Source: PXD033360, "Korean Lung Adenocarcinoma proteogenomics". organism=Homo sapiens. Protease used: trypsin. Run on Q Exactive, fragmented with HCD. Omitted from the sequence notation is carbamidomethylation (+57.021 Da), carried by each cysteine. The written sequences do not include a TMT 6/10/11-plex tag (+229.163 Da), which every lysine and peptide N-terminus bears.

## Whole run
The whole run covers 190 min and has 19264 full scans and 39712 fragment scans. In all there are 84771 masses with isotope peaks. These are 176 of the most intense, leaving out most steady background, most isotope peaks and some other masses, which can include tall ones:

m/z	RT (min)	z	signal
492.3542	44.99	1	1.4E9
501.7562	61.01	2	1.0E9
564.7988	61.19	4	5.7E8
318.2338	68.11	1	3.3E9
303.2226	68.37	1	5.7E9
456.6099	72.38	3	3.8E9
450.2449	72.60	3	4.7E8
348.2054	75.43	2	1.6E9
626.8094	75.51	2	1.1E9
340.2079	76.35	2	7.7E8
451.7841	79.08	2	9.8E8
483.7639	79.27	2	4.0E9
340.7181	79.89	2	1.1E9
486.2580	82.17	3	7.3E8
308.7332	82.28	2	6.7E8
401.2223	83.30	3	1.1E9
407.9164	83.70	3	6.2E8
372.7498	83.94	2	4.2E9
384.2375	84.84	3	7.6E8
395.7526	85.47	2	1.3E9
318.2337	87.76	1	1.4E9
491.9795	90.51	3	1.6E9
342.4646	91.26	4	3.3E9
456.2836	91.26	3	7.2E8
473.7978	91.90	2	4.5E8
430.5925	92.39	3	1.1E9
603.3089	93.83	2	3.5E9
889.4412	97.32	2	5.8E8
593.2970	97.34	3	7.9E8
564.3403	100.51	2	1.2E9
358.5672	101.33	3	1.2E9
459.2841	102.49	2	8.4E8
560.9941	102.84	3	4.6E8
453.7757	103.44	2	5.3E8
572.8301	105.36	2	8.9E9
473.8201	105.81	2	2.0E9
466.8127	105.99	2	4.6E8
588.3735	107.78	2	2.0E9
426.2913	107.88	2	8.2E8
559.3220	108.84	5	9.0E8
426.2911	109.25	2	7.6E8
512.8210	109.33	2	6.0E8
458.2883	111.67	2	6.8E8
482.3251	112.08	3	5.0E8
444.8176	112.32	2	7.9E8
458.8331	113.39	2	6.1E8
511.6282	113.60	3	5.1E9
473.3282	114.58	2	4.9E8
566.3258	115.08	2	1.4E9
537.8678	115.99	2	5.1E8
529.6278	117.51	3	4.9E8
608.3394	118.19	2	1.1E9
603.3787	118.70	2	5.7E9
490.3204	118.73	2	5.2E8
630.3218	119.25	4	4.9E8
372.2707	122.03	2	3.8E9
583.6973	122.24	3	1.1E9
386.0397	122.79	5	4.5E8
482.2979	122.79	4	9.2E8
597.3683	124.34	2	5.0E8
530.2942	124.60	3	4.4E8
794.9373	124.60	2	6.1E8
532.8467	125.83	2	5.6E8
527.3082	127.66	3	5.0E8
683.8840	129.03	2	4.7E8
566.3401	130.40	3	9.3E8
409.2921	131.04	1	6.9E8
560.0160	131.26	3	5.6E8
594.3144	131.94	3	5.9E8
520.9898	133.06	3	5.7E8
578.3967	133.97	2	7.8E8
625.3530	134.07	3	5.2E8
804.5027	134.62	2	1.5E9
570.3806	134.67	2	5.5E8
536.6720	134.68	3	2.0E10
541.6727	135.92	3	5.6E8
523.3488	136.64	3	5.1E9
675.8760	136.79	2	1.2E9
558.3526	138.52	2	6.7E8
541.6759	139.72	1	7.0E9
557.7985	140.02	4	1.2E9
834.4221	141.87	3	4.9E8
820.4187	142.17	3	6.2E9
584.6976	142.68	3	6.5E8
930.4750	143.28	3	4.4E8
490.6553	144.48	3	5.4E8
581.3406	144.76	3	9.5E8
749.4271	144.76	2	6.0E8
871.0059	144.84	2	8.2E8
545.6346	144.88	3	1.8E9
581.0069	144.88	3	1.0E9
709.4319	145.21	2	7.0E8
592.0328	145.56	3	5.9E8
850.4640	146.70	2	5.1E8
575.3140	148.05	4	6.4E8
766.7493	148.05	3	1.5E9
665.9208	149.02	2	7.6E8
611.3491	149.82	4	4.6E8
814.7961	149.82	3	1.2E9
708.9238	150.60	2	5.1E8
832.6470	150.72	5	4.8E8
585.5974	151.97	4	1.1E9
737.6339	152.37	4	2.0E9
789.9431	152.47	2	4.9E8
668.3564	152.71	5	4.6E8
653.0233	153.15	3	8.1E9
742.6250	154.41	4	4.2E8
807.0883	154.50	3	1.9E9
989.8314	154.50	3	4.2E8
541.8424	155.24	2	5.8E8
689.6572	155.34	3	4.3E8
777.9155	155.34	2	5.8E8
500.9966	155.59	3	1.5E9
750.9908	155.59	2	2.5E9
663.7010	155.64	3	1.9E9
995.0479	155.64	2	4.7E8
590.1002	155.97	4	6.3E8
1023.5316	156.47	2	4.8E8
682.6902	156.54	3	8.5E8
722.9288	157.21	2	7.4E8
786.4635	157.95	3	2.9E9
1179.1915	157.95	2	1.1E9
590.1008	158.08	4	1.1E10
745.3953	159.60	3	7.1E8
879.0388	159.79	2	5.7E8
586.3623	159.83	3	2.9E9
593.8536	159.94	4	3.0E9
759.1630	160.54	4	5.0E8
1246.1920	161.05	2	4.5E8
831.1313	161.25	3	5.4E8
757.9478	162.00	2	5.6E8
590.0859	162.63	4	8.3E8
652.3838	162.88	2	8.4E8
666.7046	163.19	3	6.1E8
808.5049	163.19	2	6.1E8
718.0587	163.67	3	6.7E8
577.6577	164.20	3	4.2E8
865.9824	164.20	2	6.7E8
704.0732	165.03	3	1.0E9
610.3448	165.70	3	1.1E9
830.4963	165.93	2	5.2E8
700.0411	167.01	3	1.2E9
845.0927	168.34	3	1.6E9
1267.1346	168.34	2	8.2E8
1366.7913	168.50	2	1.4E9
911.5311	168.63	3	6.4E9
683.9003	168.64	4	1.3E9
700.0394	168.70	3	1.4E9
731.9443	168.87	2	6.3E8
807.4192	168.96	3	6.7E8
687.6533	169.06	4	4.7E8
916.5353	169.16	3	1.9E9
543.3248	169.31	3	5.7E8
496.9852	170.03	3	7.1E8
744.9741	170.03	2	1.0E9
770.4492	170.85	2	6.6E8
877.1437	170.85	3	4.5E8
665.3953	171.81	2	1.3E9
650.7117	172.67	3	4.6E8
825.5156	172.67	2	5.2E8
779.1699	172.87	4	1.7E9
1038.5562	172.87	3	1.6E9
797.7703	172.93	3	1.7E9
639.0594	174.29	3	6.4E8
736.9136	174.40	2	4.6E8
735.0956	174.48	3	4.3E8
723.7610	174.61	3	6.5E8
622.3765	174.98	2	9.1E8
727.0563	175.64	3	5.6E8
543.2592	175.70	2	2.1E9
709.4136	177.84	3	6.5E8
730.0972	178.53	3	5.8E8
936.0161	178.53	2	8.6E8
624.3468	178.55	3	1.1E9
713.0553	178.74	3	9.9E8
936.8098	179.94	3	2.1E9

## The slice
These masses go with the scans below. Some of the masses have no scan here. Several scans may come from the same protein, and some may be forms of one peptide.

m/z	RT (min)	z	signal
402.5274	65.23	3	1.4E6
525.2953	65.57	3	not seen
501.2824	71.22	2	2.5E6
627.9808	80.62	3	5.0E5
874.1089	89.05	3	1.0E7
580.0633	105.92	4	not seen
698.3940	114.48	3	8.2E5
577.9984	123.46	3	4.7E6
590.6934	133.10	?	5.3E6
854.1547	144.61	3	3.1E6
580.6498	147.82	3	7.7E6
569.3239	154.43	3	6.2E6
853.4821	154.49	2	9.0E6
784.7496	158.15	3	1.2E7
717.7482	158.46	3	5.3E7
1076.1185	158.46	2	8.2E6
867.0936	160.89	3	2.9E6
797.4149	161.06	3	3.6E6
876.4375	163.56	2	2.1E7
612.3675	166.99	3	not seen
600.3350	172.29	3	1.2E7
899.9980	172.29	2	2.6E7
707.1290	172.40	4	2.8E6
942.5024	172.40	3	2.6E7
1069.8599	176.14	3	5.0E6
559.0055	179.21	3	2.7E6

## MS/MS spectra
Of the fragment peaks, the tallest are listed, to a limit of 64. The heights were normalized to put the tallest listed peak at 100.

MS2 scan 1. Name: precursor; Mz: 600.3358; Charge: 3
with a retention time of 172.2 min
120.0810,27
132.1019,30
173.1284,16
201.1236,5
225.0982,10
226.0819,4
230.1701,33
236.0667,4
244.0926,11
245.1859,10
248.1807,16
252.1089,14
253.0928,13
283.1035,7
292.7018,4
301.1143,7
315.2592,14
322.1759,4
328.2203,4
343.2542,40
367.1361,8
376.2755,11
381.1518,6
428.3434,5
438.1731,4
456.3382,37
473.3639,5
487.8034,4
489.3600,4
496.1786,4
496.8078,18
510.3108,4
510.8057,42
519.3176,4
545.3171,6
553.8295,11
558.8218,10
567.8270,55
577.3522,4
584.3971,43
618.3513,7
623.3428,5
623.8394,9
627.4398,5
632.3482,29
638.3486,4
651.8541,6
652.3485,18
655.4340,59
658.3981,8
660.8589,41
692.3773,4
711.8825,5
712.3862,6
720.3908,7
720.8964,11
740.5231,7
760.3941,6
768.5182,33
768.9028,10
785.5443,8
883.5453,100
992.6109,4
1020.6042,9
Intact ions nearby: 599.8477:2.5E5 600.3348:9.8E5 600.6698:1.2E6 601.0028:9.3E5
Best candidate: LIQAIDHNEGFSLI
Confidence: almost certain, 99%
Protein: Probable E3 ubiquitin-protein ligase HERC4 (HERC4, Q5GLZ8)
Peak identities:
120.0810 F immonium
132.1019 y1
173.1284 internal-SL-CO
201.1236 internal-SL
225.0982 internal-DH-CO
226.0819 internal-NE-H2O
230.1701 cleaved tag
244.0926 internal-NE
245.1859 y2
252.1089 internal-HN
253.0928 internal-DH
283.1035 internal-NEG-H2O
301.1143 internal-NEG
315.2592 a1
343.2542 b1
367.1361 internal-DHN
381.1518 internal-HNE
428.3434 a2
438.1731 internal-HNEG
456.3382 b2
496.1786 internal-DHNE
510.8057 b7++
558.8218 b8-H2O++
567.8270 b8++
584.3971 b3
623.3428 b9-H2O++
623.8394 b9-NH3++
627.4398 a4
632.3482 b9++
651.8541 b10-H2O++
652.3485 b10-NH3++
655.4340 b4
660.8589 b10++
740.5231 a5
768.5182 b5
768.9028 b12-H2O++
883.5453 b6
992.6109 a7
1020.6042 b7

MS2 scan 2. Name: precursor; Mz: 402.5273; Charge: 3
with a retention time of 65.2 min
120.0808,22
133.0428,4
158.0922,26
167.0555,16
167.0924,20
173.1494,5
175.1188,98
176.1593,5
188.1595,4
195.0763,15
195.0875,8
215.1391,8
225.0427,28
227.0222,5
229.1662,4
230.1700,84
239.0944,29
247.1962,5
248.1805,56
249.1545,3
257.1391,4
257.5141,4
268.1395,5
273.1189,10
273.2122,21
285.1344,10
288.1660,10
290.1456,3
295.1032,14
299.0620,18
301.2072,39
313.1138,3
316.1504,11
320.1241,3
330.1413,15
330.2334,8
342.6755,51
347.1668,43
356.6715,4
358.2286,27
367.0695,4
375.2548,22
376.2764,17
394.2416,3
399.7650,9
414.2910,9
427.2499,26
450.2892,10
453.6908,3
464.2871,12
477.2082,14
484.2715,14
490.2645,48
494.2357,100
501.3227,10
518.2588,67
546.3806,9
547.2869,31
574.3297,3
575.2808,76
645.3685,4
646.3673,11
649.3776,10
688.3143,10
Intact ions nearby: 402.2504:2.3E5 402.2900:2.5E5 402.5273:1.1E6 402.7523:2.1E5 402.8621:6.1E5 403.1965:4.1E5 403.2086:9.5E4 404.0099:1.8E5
Best candidate: AGCGHFGDR
Confidence: almost certain, 99%
Protein: Protein TANC1 (TANC1, Q9C0D5)
Peak identities:
120.0808 F immonium
133.0428 C(cam) immonium
158.0922 y1-NH3
167.0924 internal-GH-CO
175.1188 y1
195.0875 internal-GH
230.1700 cleaved tag
257.1391 internal-HF-CO
273.1189 y2-NH3
273.2122 a1
285.1344 internal-HF
290.1456 y2
301.2072 b1
316.1504 y5++
320.1241 internal-FGD
330.1413 y3-NH3
330.2334 a2
347.1668 y3
356.6715 b5++
358.2286 b2
477.2082 y4-NH3
490.2645 a3
494.2357 y4
518.2588 b3
547.2869 a4
575.2808 b4
688.3143 y6

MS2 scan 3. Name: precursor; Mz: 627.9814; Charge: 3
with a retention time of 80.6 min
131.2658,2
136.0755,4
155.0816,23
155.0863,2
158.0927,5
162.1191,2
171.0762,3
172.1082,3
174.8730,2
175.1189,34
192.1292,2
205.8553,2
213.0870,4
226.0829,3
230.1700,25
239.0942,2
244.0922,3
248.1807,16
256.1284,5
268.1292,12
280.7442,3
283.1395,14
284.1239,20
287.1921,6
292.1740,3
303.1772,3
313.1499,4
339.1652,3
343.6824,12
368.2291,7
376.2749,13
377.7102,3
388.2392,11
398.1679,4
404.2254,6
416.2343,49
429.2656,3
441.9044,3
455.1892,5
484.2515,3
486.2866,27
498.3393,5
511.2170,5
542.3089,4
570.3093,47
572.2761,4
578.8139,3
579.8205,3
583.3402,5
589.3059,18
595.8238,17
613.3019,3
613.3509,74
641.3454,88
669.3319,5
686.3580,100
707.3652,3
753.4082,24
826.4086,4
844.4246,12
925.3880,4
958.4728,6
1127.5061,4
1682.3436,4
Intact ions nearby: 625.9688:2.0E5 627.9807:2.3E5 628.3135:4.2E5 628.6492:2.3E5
Best candidate: GEPGAPGENGTPGQTGAR
Confidence: almost certain, 99%
Protein: Collagen alpha-2(I) chain (COL1A2, P08123)
Peak identities:
155.0816 internal-PG
158.0927 y1-NH3
175.1189 y1
226.0829 internal-EN-H2O
230.1700 cleaved tag
244.0922 internal-EN
256.1284 internal-GTP
283.1395 internal-PGQ
284.1239 internal-EPG
287.1921 b1
303.1772 y3
313.1499 internal-GTPG
343.6824 y7++
388.2392 a2
398.1679 internal-PGEN
404.2254 y4
416.2343 b2
455.1892 internal-PGENG
570.3093 b4
572.2761 y6-NH3
589.3059 y6
613.3509 a5
641.3454 b5
669.3319 y7-NH3
686.3580 y7
826.4086 y9-H2O
844.4246 y9
958.4728 y10
1127.5061 y12-NH3

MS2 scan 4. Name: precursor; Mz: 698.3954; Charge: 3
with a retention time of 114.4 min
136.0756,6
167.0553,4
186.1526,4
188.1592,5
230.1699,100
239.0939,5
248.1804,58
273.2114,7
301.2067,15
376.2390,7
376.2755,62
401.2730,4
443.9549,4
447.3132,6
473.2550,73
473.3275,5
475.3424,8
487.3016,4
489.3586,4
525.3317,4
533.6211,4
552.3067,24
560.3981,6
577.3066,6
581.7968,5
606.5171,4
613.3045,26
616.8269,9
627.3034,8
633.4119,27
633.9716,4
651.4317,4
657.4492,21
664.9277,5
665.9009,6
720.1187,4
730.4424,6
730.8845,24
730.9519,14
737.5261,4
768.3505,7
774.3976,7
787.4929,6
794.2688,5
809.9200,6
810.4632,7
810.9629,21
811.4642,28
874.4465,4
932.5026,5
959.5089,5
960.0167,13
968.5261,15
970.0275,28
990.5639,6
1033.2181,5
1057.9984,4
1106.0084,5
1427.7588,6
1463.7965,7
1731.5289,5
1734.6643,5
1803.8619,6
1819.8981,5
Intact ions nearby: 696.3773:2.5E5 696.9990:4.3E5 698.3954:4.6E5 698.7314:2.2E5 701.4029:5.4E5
Best candidate: AGN[Deamidated]ASKDEIDSAVK
Confidence: almost certain, 98%
Protein: Tryptophan--tRNA ligase, cytoplasmic (WARS1, P23381)
Peak identities:
230.1699 cleaved tag
273.2114 a1
301.2067 b1
376.2755 y1
473.2550 b3
475.3424 y2
552.3067 b7++
616.8269 b8++
633.4119 y4
730.8845 b10++
774.3976 b11++
809.9200 b12++
810.9629 y11++
811.4642 y11++ isotope
990.5639 y7

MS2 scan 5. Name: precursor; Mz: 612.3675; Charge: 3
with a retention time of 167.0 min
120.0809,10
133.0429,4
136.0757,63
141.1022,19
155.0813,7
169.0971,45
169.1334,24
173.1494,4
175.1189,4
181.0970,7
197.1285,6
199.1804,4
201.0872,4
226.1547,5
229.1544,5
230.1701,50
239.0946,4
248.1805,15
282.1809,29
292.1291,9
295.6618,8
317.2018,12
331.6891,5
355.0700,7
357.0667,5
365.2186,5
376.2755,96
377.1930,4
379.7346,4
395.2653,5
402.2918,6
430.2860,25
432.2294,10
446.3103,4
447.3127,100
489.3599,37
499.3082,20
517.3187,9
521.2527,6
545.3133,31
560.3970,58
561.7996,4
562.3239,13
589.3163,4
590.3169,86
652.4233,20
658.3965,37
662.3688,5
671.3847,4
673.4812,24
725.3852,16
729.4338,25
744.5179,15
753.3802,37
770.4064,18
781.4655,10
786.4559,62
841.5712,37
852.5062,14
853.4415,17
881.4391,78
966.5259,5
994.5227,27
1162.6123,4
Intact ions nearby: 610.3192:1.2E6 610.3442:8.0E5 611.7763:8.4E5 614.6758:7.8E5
Best candidate: SLCYQLPALLAK
Confidence: almost certain, 99%
Protein: ATP-dependent DNA helicase Q5 (RECQL5, O94762)
Peak identities:
133.0429 C(cam) immonium
136.0757 Y immonium
141.1022 internal-PA-CO
169.0971 internal-PA
230.1701 cleaved tag
282.1809 internal-LPA
292.1291 internal-YQ
317.2018 b1
376.2755 y1
395.2653 internal-LPAL
402.2918 a2
430.2860 b2
447.3127 y2
560.3970 y3
562.3239 a3
590.3169 b3
673.4812 y4
725.3852 a4
744.5179 y5
753.3802 b4
841.5712 y6
853.4415 a5
881.4391 b5
966.5259 a6
994.5227 b6
1162.6123 b8

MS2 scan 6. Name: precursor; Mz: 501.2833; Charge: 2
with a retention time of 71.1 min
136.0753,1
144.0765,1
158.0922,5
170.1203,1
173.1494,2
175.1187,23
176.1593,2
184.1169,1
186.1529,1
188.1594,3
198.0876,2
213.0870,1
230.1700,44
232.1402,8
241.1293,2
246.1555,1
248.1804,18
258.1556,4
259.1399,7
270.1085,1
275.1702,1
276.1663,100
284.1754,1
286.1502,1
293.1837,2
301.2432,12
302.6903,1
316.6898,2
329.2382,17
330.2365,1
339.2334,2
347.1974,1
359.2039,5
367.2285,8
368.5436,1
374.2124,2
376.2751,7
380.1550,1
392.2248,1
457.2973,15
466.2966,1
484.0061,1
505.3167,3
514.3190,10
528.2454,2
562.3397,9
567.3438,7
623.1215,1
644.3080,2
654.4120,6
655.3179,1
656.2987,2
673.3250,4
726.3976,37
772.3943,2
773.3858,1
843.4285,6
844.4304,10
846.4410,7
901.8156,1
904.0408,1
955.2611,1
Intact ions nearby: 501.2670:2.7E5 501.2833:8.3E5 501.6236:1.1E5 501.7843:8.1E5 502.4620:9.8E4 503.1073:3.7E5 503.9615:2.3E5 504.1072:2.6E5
Best candidate: VQGPDTR
Confidence: more likely than not, 65%
Close rivals: anything else (less likely, 35%)
Protein: Protein TANC1 (TANC1, Q9C0D5), if the peptide is right
Peak identities:
158.0922 y1-NH3
175.1187 y1
213.0870 internal-PD
230.1700 cleaved tag
258.1556 y2-H2O
259.1399 y2-NH3
270.1085 internal-GPD
276.1663 y2
301.2432 a1
329.2382 b1
457.2973 b2
514.3190 b3
528.2454 y5-NH3
655.3179 y6-H2O
656.2987 y6-NH3
673.3250 y6
726.3976 b5

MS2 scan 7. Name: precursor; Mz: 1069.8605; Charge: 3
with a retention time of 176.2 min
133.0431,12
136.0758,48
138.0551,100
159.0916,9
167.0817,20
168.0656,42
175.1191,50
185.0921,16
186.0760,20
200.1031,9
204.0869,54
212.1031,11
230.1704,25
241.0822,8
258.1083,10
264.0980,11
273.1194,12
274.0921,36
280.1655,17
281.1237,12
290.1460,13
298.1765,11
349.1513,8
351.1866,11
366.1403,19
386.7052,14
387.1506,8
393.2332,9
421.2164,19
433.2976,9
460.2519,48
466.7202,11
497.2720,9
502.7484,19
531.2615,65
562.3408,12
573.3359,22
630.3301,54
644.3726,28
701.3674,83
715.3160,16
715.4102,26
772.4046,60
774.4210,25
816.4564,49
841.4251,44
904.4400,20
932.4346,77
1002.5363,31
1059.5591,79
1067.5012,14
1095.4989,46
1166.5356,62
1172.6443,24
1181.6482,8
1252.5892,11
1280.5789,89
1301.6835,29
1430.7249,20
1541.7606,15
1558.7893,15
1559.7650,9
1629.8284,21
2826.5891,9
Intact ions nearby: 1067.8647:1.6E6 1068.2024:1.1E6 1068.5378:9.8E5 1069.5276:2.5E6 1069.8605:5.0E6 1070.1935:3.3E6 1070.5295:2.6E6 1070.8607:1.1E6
Best candidate: EGDVAACYANPSLAQEELGWTAALGLDR at M+1
Confidence: almost certain, 99%
Protein: UDP-glucose 4-epimerase (GALE, Q14376)
Peak identities:
133.0431 C(cam) immonium
136.0758 Y immonium
159.0916 W immonium
167.0817 internal-PS-H2O
175.1191 y1
185.0921 internal-PS
200.1031 internal-AQ
212.1031 internal-NP
230.1704 cleaved tag
258.1083 internal-QE
273.1194 y2-NH3
280.1655 internal-PSL-H2O
290.1460 y2
298.1765 internal-PSL
349.1513 internal-YAN
387.1506 internal-QEE
460.2519 y4
497.2720 internal-PSLAQ
531.2615 b3
573.3359 y5
630.3301 b4
644.3726 y6
701.3674 b5
715.4102 y7
772.4046 b6
816.4564 y8
904.4400 a7
932.4346 b7
1002.5363 y9
1059.5591 y10
1067.5012 a8
1095.4989 b8
1166.5356 b9
1172.6443 y11
1252.5892 a10
1280.5789 b10
1301.6835 y12
1430.7249 y13
1541.7606 y14-NH3
1558.7893 y14
1629.8284 y15

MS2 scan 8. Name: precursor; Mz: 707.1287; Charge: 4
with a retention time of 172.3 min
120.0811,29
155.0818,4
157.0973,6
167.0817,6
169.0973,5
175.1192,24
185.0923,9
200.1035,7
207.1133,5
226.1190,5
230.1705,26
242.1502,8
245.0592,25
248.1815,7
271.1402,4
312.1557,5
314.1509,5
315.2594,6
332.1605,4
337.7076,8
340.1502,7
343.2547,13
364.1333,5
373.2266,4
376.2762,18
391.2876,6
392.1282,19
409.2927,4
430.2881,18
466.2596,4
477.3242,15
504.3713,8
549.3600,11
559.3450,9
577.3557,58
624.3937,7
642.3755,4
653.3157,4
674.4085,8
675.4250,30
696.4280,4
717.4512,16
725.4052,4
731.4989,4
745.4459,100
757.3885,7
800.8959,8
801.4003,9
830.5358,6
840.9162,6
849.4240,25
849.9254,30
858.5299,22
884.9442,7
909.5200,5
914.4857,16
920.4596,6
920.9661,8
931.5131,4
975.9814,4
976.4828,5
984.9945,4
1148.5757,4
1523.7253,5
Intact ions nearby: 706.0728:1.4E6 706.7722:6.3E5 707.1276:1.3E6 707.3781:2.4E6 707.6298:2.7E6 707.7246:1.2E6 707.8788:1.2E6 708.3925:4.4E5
Best candidate: ISFPAIQAAPSFSNSFPQIFRDR
Confidence: almost certain, 99%
Protein: Tryptophan--tRNA ligase, cytoplasmic (WARS1, P23381)
Peak identities:
120.0811 F immonium
157.0973 internal-PS-CO
167.0817 internal-PS-H2O
169.0973 internal-PA
175.1192 y1
185.0923 internal-PS
200.1035 internal-QA
226.1190 internal-PQ
230.1705 cleaved tag
242.1502 internal-IQ
271.1402 internal-QAA
314.1509 internal-SFP-H2O
315.2594 a1
332.1605 internal-SFP
343.2547 b1
430.2881 b2
466.2596 y7++
549.3600 a3
559.3450 b3-H2O
577.3557 b3
642.3755 internal-PQIFR
674.4085 b4
717.4512 a5
745.4459 b5
757.3885 y12++
800.8959 y13++
801.4003 y13++ isotope
830.5358 a6
840.9162 y14-NH3++
849.4240 y14++
849.9254 y14++ isotope
858.5299 b6
884.9442 y15++
914.4857 y7-NH3
920.4596 y16++
920.9661 y16++ isotope
931.5131 y7
975.9814 y17-NH3++
976.4828 y17-NH3++ isotope

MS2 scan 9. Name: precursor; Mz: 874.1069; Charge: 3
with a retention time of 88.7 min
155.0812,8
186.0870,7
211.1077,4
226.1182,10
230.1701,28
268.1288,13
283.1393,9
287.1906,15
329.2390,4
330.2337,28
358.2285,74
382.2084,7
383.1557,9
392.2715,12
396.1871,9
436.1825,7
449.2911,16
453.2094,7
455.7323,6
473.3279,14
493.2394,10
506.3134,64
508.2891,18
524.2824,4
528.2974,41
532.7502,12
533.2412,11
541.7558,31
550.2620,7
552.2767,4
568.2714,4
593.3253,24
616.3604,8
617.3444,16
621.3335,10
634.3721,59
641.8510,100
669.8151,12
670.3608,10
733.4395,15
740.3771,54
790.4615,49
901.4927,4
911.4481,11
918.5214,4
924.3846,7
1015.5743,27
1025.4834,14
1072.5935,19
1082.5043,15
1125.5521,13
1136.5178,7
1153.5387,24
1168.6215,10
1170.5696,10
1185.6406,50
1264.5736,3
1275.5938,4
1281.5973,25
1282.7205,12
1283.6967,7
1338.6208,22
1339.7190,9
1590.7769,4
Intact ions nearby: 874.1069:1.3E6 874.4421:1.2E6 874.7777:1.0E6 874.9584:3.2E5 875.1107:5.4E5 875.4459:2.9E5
Best candidate: unassigned

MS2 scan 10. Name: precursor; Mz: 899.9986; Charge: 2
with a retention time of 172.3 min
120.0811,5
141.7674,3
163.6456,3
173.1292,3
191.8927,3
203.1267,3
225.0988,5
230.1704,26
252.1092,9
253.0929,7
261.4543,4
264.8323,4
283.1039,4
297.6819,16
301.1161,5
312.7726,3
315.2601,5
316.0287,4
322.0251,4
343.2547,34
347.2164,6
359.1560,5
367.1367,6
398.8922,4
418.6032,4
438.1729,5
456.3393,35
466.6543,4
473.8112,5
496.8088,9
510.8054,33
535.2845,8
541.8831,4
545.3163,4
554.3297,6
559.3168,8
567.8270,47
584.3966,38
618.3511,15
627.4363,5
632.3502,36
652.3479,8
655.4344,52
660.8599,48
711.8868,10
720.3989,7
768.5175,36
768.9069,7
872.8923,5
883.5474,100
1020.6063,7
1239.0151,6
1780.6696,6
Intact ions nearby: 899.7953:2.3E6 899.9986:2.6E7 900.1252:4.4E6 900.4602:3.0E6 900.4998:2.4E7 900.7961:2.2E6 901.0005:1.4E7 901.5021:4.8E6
Same neutral mass as scan 1, in a different charge state and at about the same time. Recurring here: scan 1's b4, b5, b6, b7, b7++, b8++, b9++ and b10++.
Best candidate: LIQAIDHNEGFSLI
Confidence: almost certain, 99%
Protein: Probable E3 ubiquitin-protein ligase HERC4 (HERC4, Q5GLZ8)
Peak identities:
120.0811 F immonium
225.0988 internal-DH-CO
230.1704 cleaved tag
252.1092 internal-HN
253.0929 internal-DH
283.1039 internal-NEG-H2O
301.1161 internal-NEG
315.2601 a1
343.2547 b1
367.1367 internal-DHN
438.1729 internal-HNEG
456.3393 b2
510.8054 b7++
559.3168 b8-NH3++
567.8270 b8++
584.3966 b3
627.4363 a4
632.3502 b9++
652.3479 b10-NH3++
655.4344 b4
660.8599 b10++
768.5175 b5
768.9069 b12-H2O++
883.5474 b6
1020.6063 b7

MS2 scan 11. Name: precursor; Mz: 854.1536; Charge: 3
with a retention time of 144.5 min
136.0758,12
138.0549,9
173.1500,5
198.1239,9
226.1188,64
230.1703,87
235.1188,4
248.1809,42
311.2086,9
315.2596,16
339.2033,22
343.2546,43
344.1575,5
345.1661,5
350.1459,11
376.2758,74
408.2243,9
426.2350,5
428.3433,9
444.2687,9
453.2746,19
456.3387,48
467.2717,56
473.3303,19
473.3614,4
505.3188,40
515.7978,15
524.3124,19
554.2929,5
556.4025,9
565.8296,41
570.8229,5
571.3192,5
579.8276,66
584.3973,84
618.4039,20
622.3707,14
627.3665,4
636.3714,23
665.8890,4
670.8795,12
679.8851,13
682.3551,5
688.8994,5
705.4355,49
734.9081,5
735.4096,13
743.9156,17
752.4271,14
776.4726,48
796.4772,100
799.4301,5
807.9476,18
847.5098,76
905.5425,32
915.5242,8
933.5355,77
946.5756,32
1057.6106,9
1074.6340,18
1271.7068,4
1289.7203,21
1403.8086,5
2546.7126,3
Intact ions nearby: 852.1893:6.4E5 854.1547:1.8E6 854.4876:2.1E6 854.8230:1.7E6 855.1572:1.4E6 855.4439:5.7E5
Best candidate: LIQPDHPQISQQVAASLEK
Confidence: almost certain, 99%
Protein: Probable E3 ubiquitin-protein ligase HERC4 (HERC4, Q5GLZ8)
Peak identities:
198.1239 internal-QP-CO
226.1188 internal-QP
230.1703 cleaved tag
235.1188 internal-HP
315.2596 a1
339.2033 internal-IQP
343.2546 b1
344.1575 internal-SQQ
350.1459 internal-PDH
376.2758 y1
426.2350 internal-PQIS
428.3433 a2
456.3387 b2
467.2717 b6++
505.3188 y2
515.7978 b7++
554.2929 internal-PQISQ
556.4025 a3
570.8229 b8-H2O++
571.3192 b8-NH3++
579.8276 b8++
584.3973 b3
618.4039 y3
627.3665 b9-H2O++
636.3714 b9++
670.8795 b10-H2O++
679.8851 b10++
682.3551 internal-PQISQQ
705.4355 y4
734.9081 b11-H2O++
743.9156 b11++
776.4726 y5
796.4772 b5
799.4301 b12-NH3++
807.9476 b12++
847.5098 y6
905.5425 a6
915.5242 b6-H2O
933.5355 b6
946.5756 y7
1057.6106 y8-NH3
1074.6340 y8
1289.7203 y10

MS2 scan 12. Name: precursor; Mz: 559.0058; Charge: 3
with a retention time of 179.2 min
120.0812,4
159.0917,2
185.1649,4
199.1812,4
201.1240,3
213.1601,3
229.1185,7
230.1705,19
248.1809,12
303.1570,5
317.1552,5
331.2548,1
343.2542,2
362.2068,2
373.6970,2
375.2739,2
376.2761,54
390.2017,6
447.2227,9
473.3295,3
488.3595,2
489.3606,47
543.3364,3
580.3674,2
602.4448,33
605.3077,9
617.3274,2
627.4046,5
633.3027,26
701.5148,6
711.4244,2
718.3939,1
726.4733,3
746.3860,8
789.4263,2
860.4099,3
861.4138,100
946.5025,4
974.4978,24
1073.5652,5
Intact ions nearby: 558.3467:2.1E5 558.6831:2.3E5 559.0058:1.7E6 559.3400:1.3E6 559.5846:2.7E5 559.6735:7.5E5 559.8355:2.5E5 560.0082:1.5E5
Best candidate: CGWLDLVLLK
Confidence: almost certain, 99%
Protein: Adenylosuccinate synthetase isozyme 2 (ADSS2, P30520)
Peak identities:
159.0917 W immonium
185.1649 internal-LV-CO
201.1240 internal-LD-CO
213.1601 internal-LV
229.1185 internal-LD
230.1705 cleaved tag
362.2068 a1
376.2761 y1
390.2017 b1
447.2227 b2
489.3606 y2
602.4448 y3
605.3077 a3
633.3027 b3
701.5148 y4
718.3939 a4
746.3860 b4
861.4138 b5
946.5025 a6
974.4978 b6
1073.5652 b7

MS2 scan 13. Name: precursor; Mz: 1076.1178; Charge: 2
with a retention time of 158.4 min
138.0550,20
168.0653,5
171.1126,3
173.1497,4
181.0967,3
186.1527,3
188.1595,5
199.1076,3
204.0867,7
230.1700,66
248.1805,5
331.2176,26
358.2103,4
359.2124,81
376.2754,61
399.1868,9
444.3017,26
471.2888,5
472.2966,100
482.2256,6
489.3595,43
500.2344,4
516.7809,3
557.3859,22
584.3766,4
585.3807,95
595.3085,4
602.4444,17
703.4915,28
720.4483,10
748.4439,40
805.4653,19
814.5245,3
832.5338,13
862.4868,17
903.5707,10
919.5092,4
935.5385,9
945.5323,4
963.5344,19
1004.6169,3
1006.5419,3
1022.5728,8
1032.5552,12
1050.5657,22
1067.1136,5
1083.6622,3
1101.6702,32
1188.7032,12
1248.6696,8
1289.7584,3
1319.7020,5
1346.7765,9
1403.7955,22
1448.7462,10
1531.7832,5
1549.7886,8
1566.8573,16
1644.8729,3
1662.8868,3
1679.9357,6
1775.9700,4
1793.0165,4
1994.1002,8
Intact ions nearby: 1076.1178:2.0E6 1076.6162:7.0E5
Best candidate: ELLYGGTSPTAETILK
Confidence: almost certain, 99%
Protein: Double-stranded RNA-binding protein Staufen homolog 1 (STAU1, O95793)
Peak identities:
171.1126 internal-PT-CO
181.0967 internal-PT-H2O
199.1076 internal-PT
230.1700 cleaved tag
331.2176 a1
359.2124 b1
376.2754 y1
399.1868 internal-PTAE
444.3017 a2
472.2966 b2
489.3595 y2
500.2344 internal-PTAET
557.3859 a3
585.3807 b3
602.4444 y3
703.4915 y4
720.4483 a4
748.4439 b4
805.4653 b5
814.5245 y5-H2O
832.5338 y5
862.4868 b6
903.5707 y6
935.5385 a7
945.5323 b7-H2O
963.5344 b7
1004.6169 y7
1022.5728 a8
1032.5552 b8-H2O
1050.5657 b8
1067.1136 parent-H2O++
1083.6622 y8-H2O
1101.6702 y8
1188.7032 y9
1248.6696 b10
1289.7584 y10
1319.7020 b11
1346.7765 y11
1403.7955 y12
1448.7462 b12
1531.7832 b13-H2O
1549.7886 b13
1566.8573 y13
1644.8729 b14-H2O
1662.8868 b14
1679.9357 y14
1775.9700 b15
1793.0165 y15

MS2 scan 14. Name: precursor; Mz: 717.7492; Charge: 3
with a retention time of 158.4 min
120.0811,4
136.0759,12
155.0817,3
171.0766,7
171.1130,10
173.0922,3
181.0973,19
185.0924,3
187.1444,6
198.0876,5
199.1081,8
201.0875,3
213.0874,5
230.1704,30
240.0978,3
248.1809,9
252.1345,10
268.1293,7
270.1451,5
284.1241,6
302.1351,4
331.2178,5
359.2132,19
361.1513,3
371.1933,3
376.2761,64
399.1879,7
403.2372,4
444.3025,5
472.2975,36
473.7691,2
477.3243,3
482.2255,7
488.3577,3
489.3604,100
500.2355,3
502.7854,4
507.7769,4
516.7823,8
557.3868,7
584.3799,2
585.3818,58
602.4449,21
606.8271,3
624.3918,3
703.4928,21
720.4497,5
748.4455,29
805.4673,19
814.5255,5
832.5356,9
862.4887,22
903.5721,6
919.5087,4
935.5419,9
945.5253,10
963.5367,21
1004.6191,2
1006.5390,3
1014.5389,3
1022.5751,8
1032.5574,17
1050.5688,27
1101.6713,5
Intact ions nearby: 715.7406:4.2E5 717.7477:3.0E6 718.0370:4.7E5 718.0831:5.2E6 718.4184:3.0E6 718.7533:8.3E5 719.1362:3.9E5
Same neutral mass as scan 13, in a different charge state and at about the same time. Recurring here: that scan's y1, y2, y3, y4, y5, y6, y7 and y8.
Best candidate: ELLYGGTSPTAETILK
Confidence: almost certain, 99%
Protein: Double-stranded RNA-binding protein Staufen homolog 1 (STAU1, O95793)
Peak identities:
136.0759 Y immonium
155.0817 internal-TA-H2O
171.1130 internal-PT-CO
173.0922 internal-TA
181.0973 internal-PT-H2O
185.0924 internal-SP
199.1081 internal-PT
201.0875 internal-AE
230.1704 cleaved tag
252.1345 internal-PTA-H2O
270.1451 internal-PTA
284.1241 internal-TAE-H2O
302.1351 internal-TAE
331.2178 a1
359.2132 b1
376.2761 y1
399.1879 internal-PTAE
444.3025 a2
472.2975 b2
489.3604 y2
500.2355 internal-PTAET
557.3868 a3
585.3818 b3
602.4449 y3
703.4928 y4
720.4497 a4
748.4455 b4
805.4673 b5
814.5255 y5-H2O
832.5356 y5
862.4887 b6
903.5721 y6
935.5419 a7
945.5253 b7-H2O
963.5367 b7
1004.6191 y7
1022.5751 a8
1032.5574 b8-H2O
1050.5688 b8
1101.6713 y8

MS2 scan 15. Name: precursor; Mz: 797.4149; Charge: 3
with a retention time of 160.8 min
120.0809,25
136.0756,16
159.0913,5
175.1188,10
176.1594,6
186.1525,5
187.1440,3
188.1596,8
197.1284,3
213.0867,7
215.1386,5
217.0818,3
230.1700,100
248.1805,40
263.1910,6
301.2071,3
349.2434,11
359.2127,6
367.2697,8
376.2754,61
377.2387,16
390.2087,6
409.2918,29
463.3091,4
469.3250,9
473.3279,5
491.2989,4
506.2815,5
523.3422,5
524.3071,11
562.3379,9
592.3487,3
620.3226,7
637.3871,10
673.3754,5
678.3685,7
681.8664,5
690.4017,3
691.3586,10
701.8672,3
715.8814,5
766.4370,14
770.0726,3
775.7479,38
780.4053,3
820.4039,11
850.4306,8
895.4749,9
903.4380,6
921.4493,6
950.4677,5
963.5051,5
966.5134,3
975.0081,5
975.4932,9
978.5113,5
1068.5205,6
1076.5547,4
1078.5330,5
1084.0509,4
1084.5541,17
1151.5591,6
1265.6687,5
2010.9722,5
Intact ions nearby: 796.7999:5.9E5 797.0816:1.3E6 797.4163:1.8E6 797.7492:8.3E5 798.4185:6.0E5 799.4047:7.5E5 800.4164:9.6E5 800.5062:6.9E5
Best candidate: FFIEEM[Oxidation]IRDLCQADK at M+1
Confidence: almost certain, 99%
Protein: UDP-glucose 4-epimerase (GALE, Q14376)
Peak identities:
120.0809 F immonium
230.1700 cleaved tag
349.2434 a1
376.2754 y1
377.2387 b1
491.2989 y2
524.3071 b2
562.3379 y3
637.3871 b3
673.3754 y4-NH3
690.4017 y4
766.4370 b4
775.7479 parent-CH4SO+++
850.4306 y5
895.4749 b5
963.5051 y6
978.5113 b6-CH4SO
1078.5330 y7

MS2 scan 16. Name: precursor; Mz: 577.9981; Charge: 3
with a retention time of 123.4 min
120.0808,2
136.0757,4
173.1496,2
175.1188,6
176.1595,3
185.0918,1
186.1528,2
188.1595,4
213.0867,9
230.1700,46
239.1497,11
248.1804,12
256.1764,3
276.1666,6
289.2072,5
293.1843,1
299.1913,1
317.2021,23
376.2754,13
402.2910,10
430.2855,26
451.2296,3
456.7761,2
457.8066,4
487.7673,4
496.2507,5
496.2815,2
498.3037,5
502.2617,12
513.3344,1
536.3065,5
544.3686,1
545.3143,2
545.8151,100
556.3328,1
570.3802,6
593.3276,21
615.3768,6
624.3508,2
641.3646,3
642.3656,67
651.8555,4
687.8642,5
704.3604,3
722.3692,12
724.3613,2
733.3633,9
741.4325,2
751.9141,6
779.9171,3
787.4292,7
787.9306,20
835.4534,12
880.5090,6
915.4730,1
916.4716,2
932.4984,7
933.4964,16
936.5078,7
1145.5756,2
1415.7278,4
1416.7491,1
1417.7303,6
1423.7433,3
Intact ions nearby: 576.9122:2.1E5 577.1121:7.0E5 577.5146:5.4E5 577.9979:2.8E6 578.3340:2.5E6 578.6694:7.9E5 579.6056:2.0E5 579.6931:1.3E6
Best candidate: SLPDVRLEGCK
Confidence: almost certain, 99%
Protein: Polypeptide N-acetylgalactosaminyltransferase 1 (GALNT1, Q10472) (or a close relative)
Peak identities:
185.0918 internal-PD-CO
213.0867 internal-PD
230.1700 cleaved tag
256.1764 internal-VR
289.2072 a1
317.2021 b1
376.2754 y1
402.2910 a2
430.2855 b2
487.7673 y6-NH3++
496.2815 y6++
498.3037 internal-VRLE
536.3065 y2
545.8151 y7++
593.3276 y3
624.3508 b4-H2O
642.3656 b4
651.8555 y9++
704.3604 y4-H2O
722.3692 y4
741.4325 b5
835.4534 y5
880.5090 b6-NH3

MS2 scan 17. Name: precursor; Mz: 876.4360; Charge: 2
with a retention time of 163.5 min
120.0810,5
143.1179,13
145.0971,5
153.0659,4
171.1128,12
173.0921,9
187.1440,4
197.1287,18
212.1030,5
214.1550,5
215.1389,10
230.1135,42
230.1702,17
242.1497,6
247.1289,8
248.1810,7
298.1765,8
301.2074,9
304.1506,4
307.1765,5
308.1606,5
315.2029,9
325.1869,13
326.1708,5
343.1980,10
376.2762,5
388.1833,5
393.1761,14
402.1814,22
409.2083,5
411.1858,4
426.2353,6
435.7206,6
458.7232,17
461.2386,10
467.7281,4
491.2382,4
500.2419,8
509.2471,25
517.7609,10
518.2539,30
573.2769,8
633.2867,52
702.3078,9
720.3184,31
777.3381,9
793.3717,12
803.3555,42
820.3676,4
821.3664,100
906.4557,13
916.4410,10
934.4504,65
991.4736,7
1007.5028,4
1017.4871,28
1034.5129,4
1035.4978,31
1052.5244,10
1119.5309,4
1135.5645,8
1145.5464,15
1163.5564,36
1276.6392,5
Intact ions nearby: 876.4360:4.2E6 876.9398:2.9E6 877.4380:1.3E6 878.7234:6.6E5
Best candidate: ACGDSTLTQITAGLD
Confidence: almost certain, 99%
Protein: Guanine nucleotide-binding protein G(I)/G(S)/G(T) subunit beta-2 (GNB2, P62879)
Peak identities:
143.1179 internal-GL-CO
145.0971 internal-TA-CO
171.1128 internal-GL
173.0921 internal-TA
187.1440 internal-TL-CO
197.1287 internal-TL-H2O
212.1030 internal-TQ-H2O
214.1550 internal-QI-CO
215.1389 internal-TL
230.1135 internal-TQ
230.1702 cleaved tag
242.1497 internal-QI
247.1289 y2
301.2074 b1
304.1506 y3
325.1869 internal-LTQ-H2O
343.1980 internal-LTQ
461.2386 b2
518.2539 b3
633.2867 b4
702.3078 b5-H2O
720.3184 b5
793.3717 a6
803.3555 b6-H2O
821.3664 b6
906.4557 a7
916.4410 b7-H2O
934.4504 b7
1007.5028 a8
1017.4871 b8-H2O
1035.4978 b8
1135.5645 a9
1145.5464 b9-H2O
1163.5564 b9
1276.6392 b10

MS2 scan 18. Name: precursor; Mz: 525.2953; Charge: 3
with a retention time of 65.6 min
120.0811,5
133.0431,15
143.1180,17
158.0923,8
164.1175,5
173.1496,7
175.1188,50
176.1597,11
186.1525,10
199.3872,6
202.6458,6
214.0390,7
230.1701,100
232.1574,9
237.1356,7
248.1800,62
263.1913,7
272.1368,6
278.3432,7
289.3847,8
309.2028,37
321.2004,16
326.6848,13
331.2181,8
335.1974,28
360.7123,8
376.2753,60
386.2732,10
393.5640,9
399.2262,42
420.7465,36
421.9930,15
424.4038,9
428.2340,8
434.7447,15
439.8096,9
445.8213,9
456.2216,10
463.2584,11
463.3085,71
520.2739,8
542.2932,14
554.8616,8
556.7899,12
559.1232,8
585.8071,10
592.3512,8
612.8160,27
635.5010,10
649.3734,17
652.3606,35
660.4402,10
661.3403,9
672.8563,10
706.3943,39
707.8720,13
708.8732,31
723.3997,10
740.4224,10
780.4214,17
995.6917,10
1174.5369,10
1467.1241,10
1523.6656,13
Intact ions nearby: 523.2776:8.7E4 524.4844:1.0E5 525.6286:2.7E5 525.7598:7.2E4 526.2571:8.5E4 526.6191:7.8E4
Best candidate: RGPEAGAGGESK
Confidence: almost certain, 99%
Protein: Serine/threonine-protein kinase LMTK1 (AATK, Q6ZMQ8)
Peak identities:
230.1701 cleaved tag
232.1574 y2++
326.6848 b4-NH3++
335.1974 b4++
376.2753 y1
386.2732 b1
399.2262 b6++
434.7447 b7++
463.2584 b8++
463.3085 y2
585.8071 y11-H2O++
592.3512 y3
649.3734 y4
652.3606 b4-NH3
706.3943 y5
723.3997 b5-NH3
740.4224 b5
780.4214 b6-NH3

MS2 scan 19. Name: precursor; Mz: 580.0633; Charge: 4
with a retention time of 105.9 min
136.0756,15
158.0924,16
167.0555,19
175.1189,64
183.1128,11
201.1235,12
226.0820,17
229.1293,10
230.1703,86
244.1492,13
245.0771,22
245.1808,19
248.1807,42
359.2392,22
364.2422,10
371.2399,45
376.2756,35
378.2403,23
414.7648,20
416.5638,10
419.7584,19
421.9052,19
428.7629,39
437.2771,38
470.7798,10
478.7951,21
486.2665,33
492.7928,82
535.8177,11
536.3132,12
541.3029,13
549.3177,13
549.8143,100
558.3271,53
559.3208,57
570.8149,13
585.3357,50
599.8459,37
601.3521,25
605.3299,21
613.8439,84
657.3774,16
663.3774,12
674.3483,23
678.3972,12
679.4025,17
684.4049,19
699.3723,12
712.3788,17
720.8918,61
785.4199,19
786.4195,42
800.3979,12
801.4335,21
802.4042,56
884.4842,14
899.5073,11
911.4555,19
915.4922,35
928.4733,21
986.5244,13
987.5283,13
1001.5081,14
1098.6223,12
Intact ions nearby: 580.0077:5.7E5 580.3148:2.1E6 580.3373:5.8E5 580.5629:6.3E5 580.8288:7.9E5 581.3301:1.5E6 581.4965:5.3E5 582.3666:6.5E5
Best candidate: RLQQTQNQVDEVVDIM[Oxidation]R
Confidence: highly likely, 90%
Protein: Vesicle-associated membrane protein 3 (VAMP3, Q15836)
Peak identities:
158.0924 y1-NH3
175.1189 y1
230.1703 cleaved tag
371.2399 y3-CH4SO
378.2403 b4++
419.7584 b5-H2O++
428.7629 b5++
486.2665 y4-CH4SO
492.7928 b6++
541.3029 b7-NH3++
549.8143 b7++
585.3357 y5-CH4SO
605.3299 b8-NH3++
613.8439 b8++
663.3774 b9++
684.4049 y6-CH4SO
712.3788 b10-NH3++
720.8918 b10++
785.4199 b11++
884.4842 b13++
928.4733 y8-CH4SO
1098.6223 b7

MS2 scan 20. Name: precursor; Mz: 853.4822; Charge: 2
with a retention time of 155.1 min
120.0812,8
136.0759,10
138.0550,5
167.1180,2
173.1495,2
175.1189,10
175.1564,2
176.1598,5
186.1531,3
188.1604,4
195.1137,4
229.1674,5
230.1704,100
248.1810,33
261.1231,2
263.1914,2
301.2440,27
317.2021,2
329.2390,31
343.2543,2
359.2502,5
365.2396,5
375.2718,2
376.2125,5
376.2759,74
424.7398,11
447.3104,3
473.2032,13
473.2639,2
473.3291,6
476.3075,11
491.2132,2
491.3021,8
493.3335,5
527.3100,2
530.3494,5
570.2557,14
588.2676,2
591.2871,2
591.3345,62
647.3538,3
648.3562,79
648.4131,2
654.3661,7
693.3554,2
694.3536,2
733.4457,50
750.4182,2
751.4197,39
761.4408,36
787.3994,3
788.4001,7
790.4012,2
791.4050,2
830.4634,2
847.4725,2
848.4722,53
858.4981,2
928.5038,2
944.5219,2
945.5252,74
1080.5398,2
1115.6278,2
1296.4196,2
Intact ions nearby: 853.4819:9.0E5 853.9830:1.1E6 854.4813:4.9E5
Best candidate: VFDGIPPPYDK
Confidence: almost certain, 99%
Protein: Large ribosomal subunit protein uL13 (RPL13A, P40429) (or a close relative)
Peak identities:
120.0812 F immonium
136.0759 Y immonium
167.1180 internal-PP-CO
195.1137 internal-PP
230.1704 cleaved tag
261.1231 internal-PY
301.2440 a1
329.2390 b1
359.2502 y1-NH3
376.2759 y1
424.7398 y5++
473.2032 internal-PPYD
473.2639 y6++
476.3075 b2
491.3021 y2
570.2557 internal-PPPYD
591.3345 b3
648.3562 b4
654.3661 y3
733.4457 a5
751.4197 y4
761.4408 b5
830.4634 y5-H2O
848.4722 y5
858.4981 b6
928.5038 y6-NH3
945.5252 y6
1115.6278 y8

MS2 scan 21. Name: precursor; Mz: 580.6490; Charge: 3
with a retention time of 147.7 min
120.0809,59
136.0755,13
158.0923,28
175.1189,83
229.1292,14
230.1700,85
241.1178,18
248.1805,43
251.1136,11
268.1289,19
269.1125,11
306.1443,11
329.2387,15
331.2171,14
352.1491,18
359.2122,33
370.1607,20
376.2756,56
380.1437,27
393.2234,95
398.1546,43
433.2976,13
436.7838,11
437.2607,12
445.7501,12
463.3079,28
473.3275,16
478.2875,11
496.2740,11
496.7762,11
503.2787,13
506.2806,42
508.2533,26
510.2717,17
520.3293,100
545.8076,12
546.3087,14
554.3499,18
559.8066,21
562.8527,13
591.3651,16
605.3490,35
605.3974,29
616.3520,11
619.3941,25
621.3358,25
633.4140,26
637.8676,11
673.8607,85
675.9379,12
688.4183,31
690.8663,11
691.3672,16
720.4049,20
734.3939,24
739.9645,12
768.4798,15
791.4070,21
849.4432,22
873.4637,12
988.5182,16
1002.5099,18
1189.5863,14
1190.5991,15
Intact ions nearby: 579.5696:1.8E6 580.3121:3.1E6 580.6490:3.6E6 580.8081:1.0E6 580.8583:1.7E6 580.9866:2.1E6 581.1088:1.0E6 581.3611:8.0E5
Best candidate: EFVEREVIDFAR at M+1
Confidence: almost certain, 99%
Protein: Isoform 4 of Large ribosomal subunit protein mL43 (MRPL43, Q8N983-4) (or a close relative)
Peak identities:
120.0809 F immonium
158.0923 y1-NH3
175.1189 y1
229.1292 y2-NH3
230.1700 cleaved tag
331.2171 a1
359.2122 b1
393.2234 y3
445.7501 b5++
478.2875 a2
503.2787 y8++
506.2806 b2
508.2533 y4
510.2717 b6++
559.8066 b7++
605.3490 b3
616.3520 b8++
621.3358 y5
673.8607 b9++
690.8663 y11++
691.3672 y11++ isotope
720.4049 y6
734.3939 b4
849.4432 y7
873.4637 b5-NH3
988.5182 y8-NH3
1002.5099 b6-NH3

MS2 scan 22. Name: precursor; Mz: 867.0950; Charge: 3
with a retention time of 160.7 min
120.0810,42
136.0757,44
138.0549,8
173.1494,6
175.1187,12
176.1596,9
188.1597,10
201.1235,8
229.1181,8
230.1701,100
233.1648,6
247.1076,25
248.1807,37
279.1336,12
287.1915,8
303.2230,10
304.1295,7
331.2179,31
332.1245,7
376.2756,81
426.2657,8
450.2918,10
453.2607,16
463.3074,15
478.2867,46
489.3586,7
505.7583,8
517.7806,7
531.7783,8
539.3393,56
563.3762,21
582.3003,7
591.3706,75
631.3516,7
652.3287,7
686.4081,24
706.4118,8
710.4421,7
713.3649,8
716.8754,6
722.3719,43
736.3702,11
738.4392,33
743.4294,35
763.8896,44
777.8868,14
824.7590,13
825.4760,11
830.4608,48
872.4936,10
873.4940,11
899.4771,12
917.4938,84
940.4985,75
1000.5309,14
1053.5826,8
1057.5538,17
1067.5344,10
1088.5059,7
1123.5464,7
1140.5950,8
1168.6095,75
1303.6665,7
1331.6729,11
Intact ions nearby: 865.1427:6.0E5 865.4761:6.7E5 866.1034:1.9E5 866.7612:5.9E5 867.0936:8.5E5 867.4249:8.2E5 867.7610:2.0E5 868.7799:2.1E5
Best candidate: TFIFSDLDYM[Oxidation]GM[Oxidation]SSGFYK
Confidence: highly likely, 90%
Protein: Tryptophan--tRNA ligase, cytoplasmic (WARS1, P23381)
Peak identities:
120.0810 F immonium
136.0757 Y immonium
201.1235 internal-DL-CO
229.1181 internal-DL
230.1701 cleaved tag
303.2230 a1
331.2179 b1
376.2756 y1
450.2918 a2
478.2867 b2
539.3393 y2
563.3762 a3
591.3706 b3
686.4081 y3
710.4421 a4
738.4392 b4
743.4294 y4
825.4760 b5
830.4608 y5
899.4771 y6-H2O
917.4938 y6
940.4985 b6
1000.5309 y7-CH4SO
1053.5826 b7
1057.5538 y8-CH4SO
1168.6095 b8
1331.6729 b9

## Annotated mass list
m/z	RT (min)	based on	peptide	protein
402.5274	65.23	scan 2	AGCGHFGDR	TANC1
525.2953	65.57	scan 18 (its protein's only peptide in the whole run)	RGPEAGAGGESK	AATK (rests on one peptide)
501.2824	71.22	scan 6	VQGPDTR (uncertain)	TANC1, if the peptide is right
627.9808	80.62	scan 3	GEPGAPGENGTPGQTGAR	COL1A2
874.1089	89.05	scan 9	unlabelled	-
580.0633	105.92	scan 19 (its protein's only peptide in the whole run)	RLQQTQNQVDEVVDIM[Oxidation]R	VAMP3 (rests on one peptide)
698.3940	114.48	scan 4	AGN[Deamidated]ASKDEIDSAVK	WARS1
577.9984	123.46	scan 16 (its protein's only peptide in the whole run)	SLPDVRLEGCK	GALNT1 (or a close relative) (rests on one peptide)
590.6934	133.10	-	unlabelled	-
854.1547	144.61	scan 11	LIQPDHPQISQQVAASLEK	HERC4
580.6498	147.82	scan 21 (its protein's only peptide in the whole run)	EFVEREVIDFAR at M+1	MRPL43 (or a close relative) (rests on one peptide)
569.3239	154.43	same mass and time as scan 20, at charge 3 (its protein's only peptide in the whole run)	VFDGIPPPYDK	RPL13A (or a close relative) (rests on one peptide)
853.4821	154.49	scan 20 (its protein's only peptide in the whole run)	VFDGIPPPYDK	RPL13A (or a close relative) (rests on one peptide)
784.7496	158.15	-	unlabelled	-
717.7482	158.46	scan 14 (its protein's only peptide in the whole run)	ELLYGGTSPTAETILK	STAU1 (rests on one peptide)
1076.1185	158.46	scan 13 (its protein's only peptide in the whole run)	ELLYGGTSPTAETILK	STAU1 (rests on one peptide)
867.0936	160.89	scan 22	TFIFSDLDYM[Oxidation]GM[Oxidation]SSGFYK	WARS1
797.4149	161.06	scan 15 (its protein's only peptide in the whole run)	FFIEEM[Oxidation]IRDLCQADK at M+1	GALE (rests on one peptide)
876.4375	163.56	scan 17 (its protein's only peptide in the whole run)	ACGDSTLTQITAGLD	GNB2 (rests on one peptide)
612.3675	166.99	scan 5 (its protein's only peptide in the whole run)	SLCYQLPALLAK	RECQL5 (rests on one peptide)
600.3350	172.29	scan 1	LIQAIDHNEGFSLI	HERC4
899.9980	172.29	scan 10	LIQAIDHNEGFSLI	HERC4
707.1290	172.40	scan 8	ISFPAIQAAPSFSNSFPQIFRDR	WARS1
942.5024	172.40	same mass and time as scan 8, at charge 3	ISFPAIQAAPSFSNSFPQIFRDR	WARS1
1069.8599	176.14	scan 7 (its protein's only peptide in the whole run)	EGDVAACYANPSLAQEELGWTAALGLDR at M+1	GALE (rests on one peptide)
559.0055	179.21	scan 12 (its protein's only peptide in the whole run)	CGWLDLVLLK	ADSS2 (rests on one peptide)

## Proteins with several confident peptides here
- Scans 1, 10 and 11: 2 peptides of Probable E3 ubiquitin-protein ligase HERC4 (HERC4, Q5GLZ8). These scans cover residues 470-488 and 1044-1057 of its 1057 residues.
- Scans 4, 8 and 22: 3 peptides of Tryptophan--tRNA ligase, cytoplasmic (WARS1, P23381). These scans cover residues 28-41, 232-249 and 278-300 of its 471 residues.
- Scans 7 and 15: 2 peptides of UDP-glucose 4-epimerase (GALE, Q14376). These scans cover residues 162-176 and 301-328 of its 348 residues.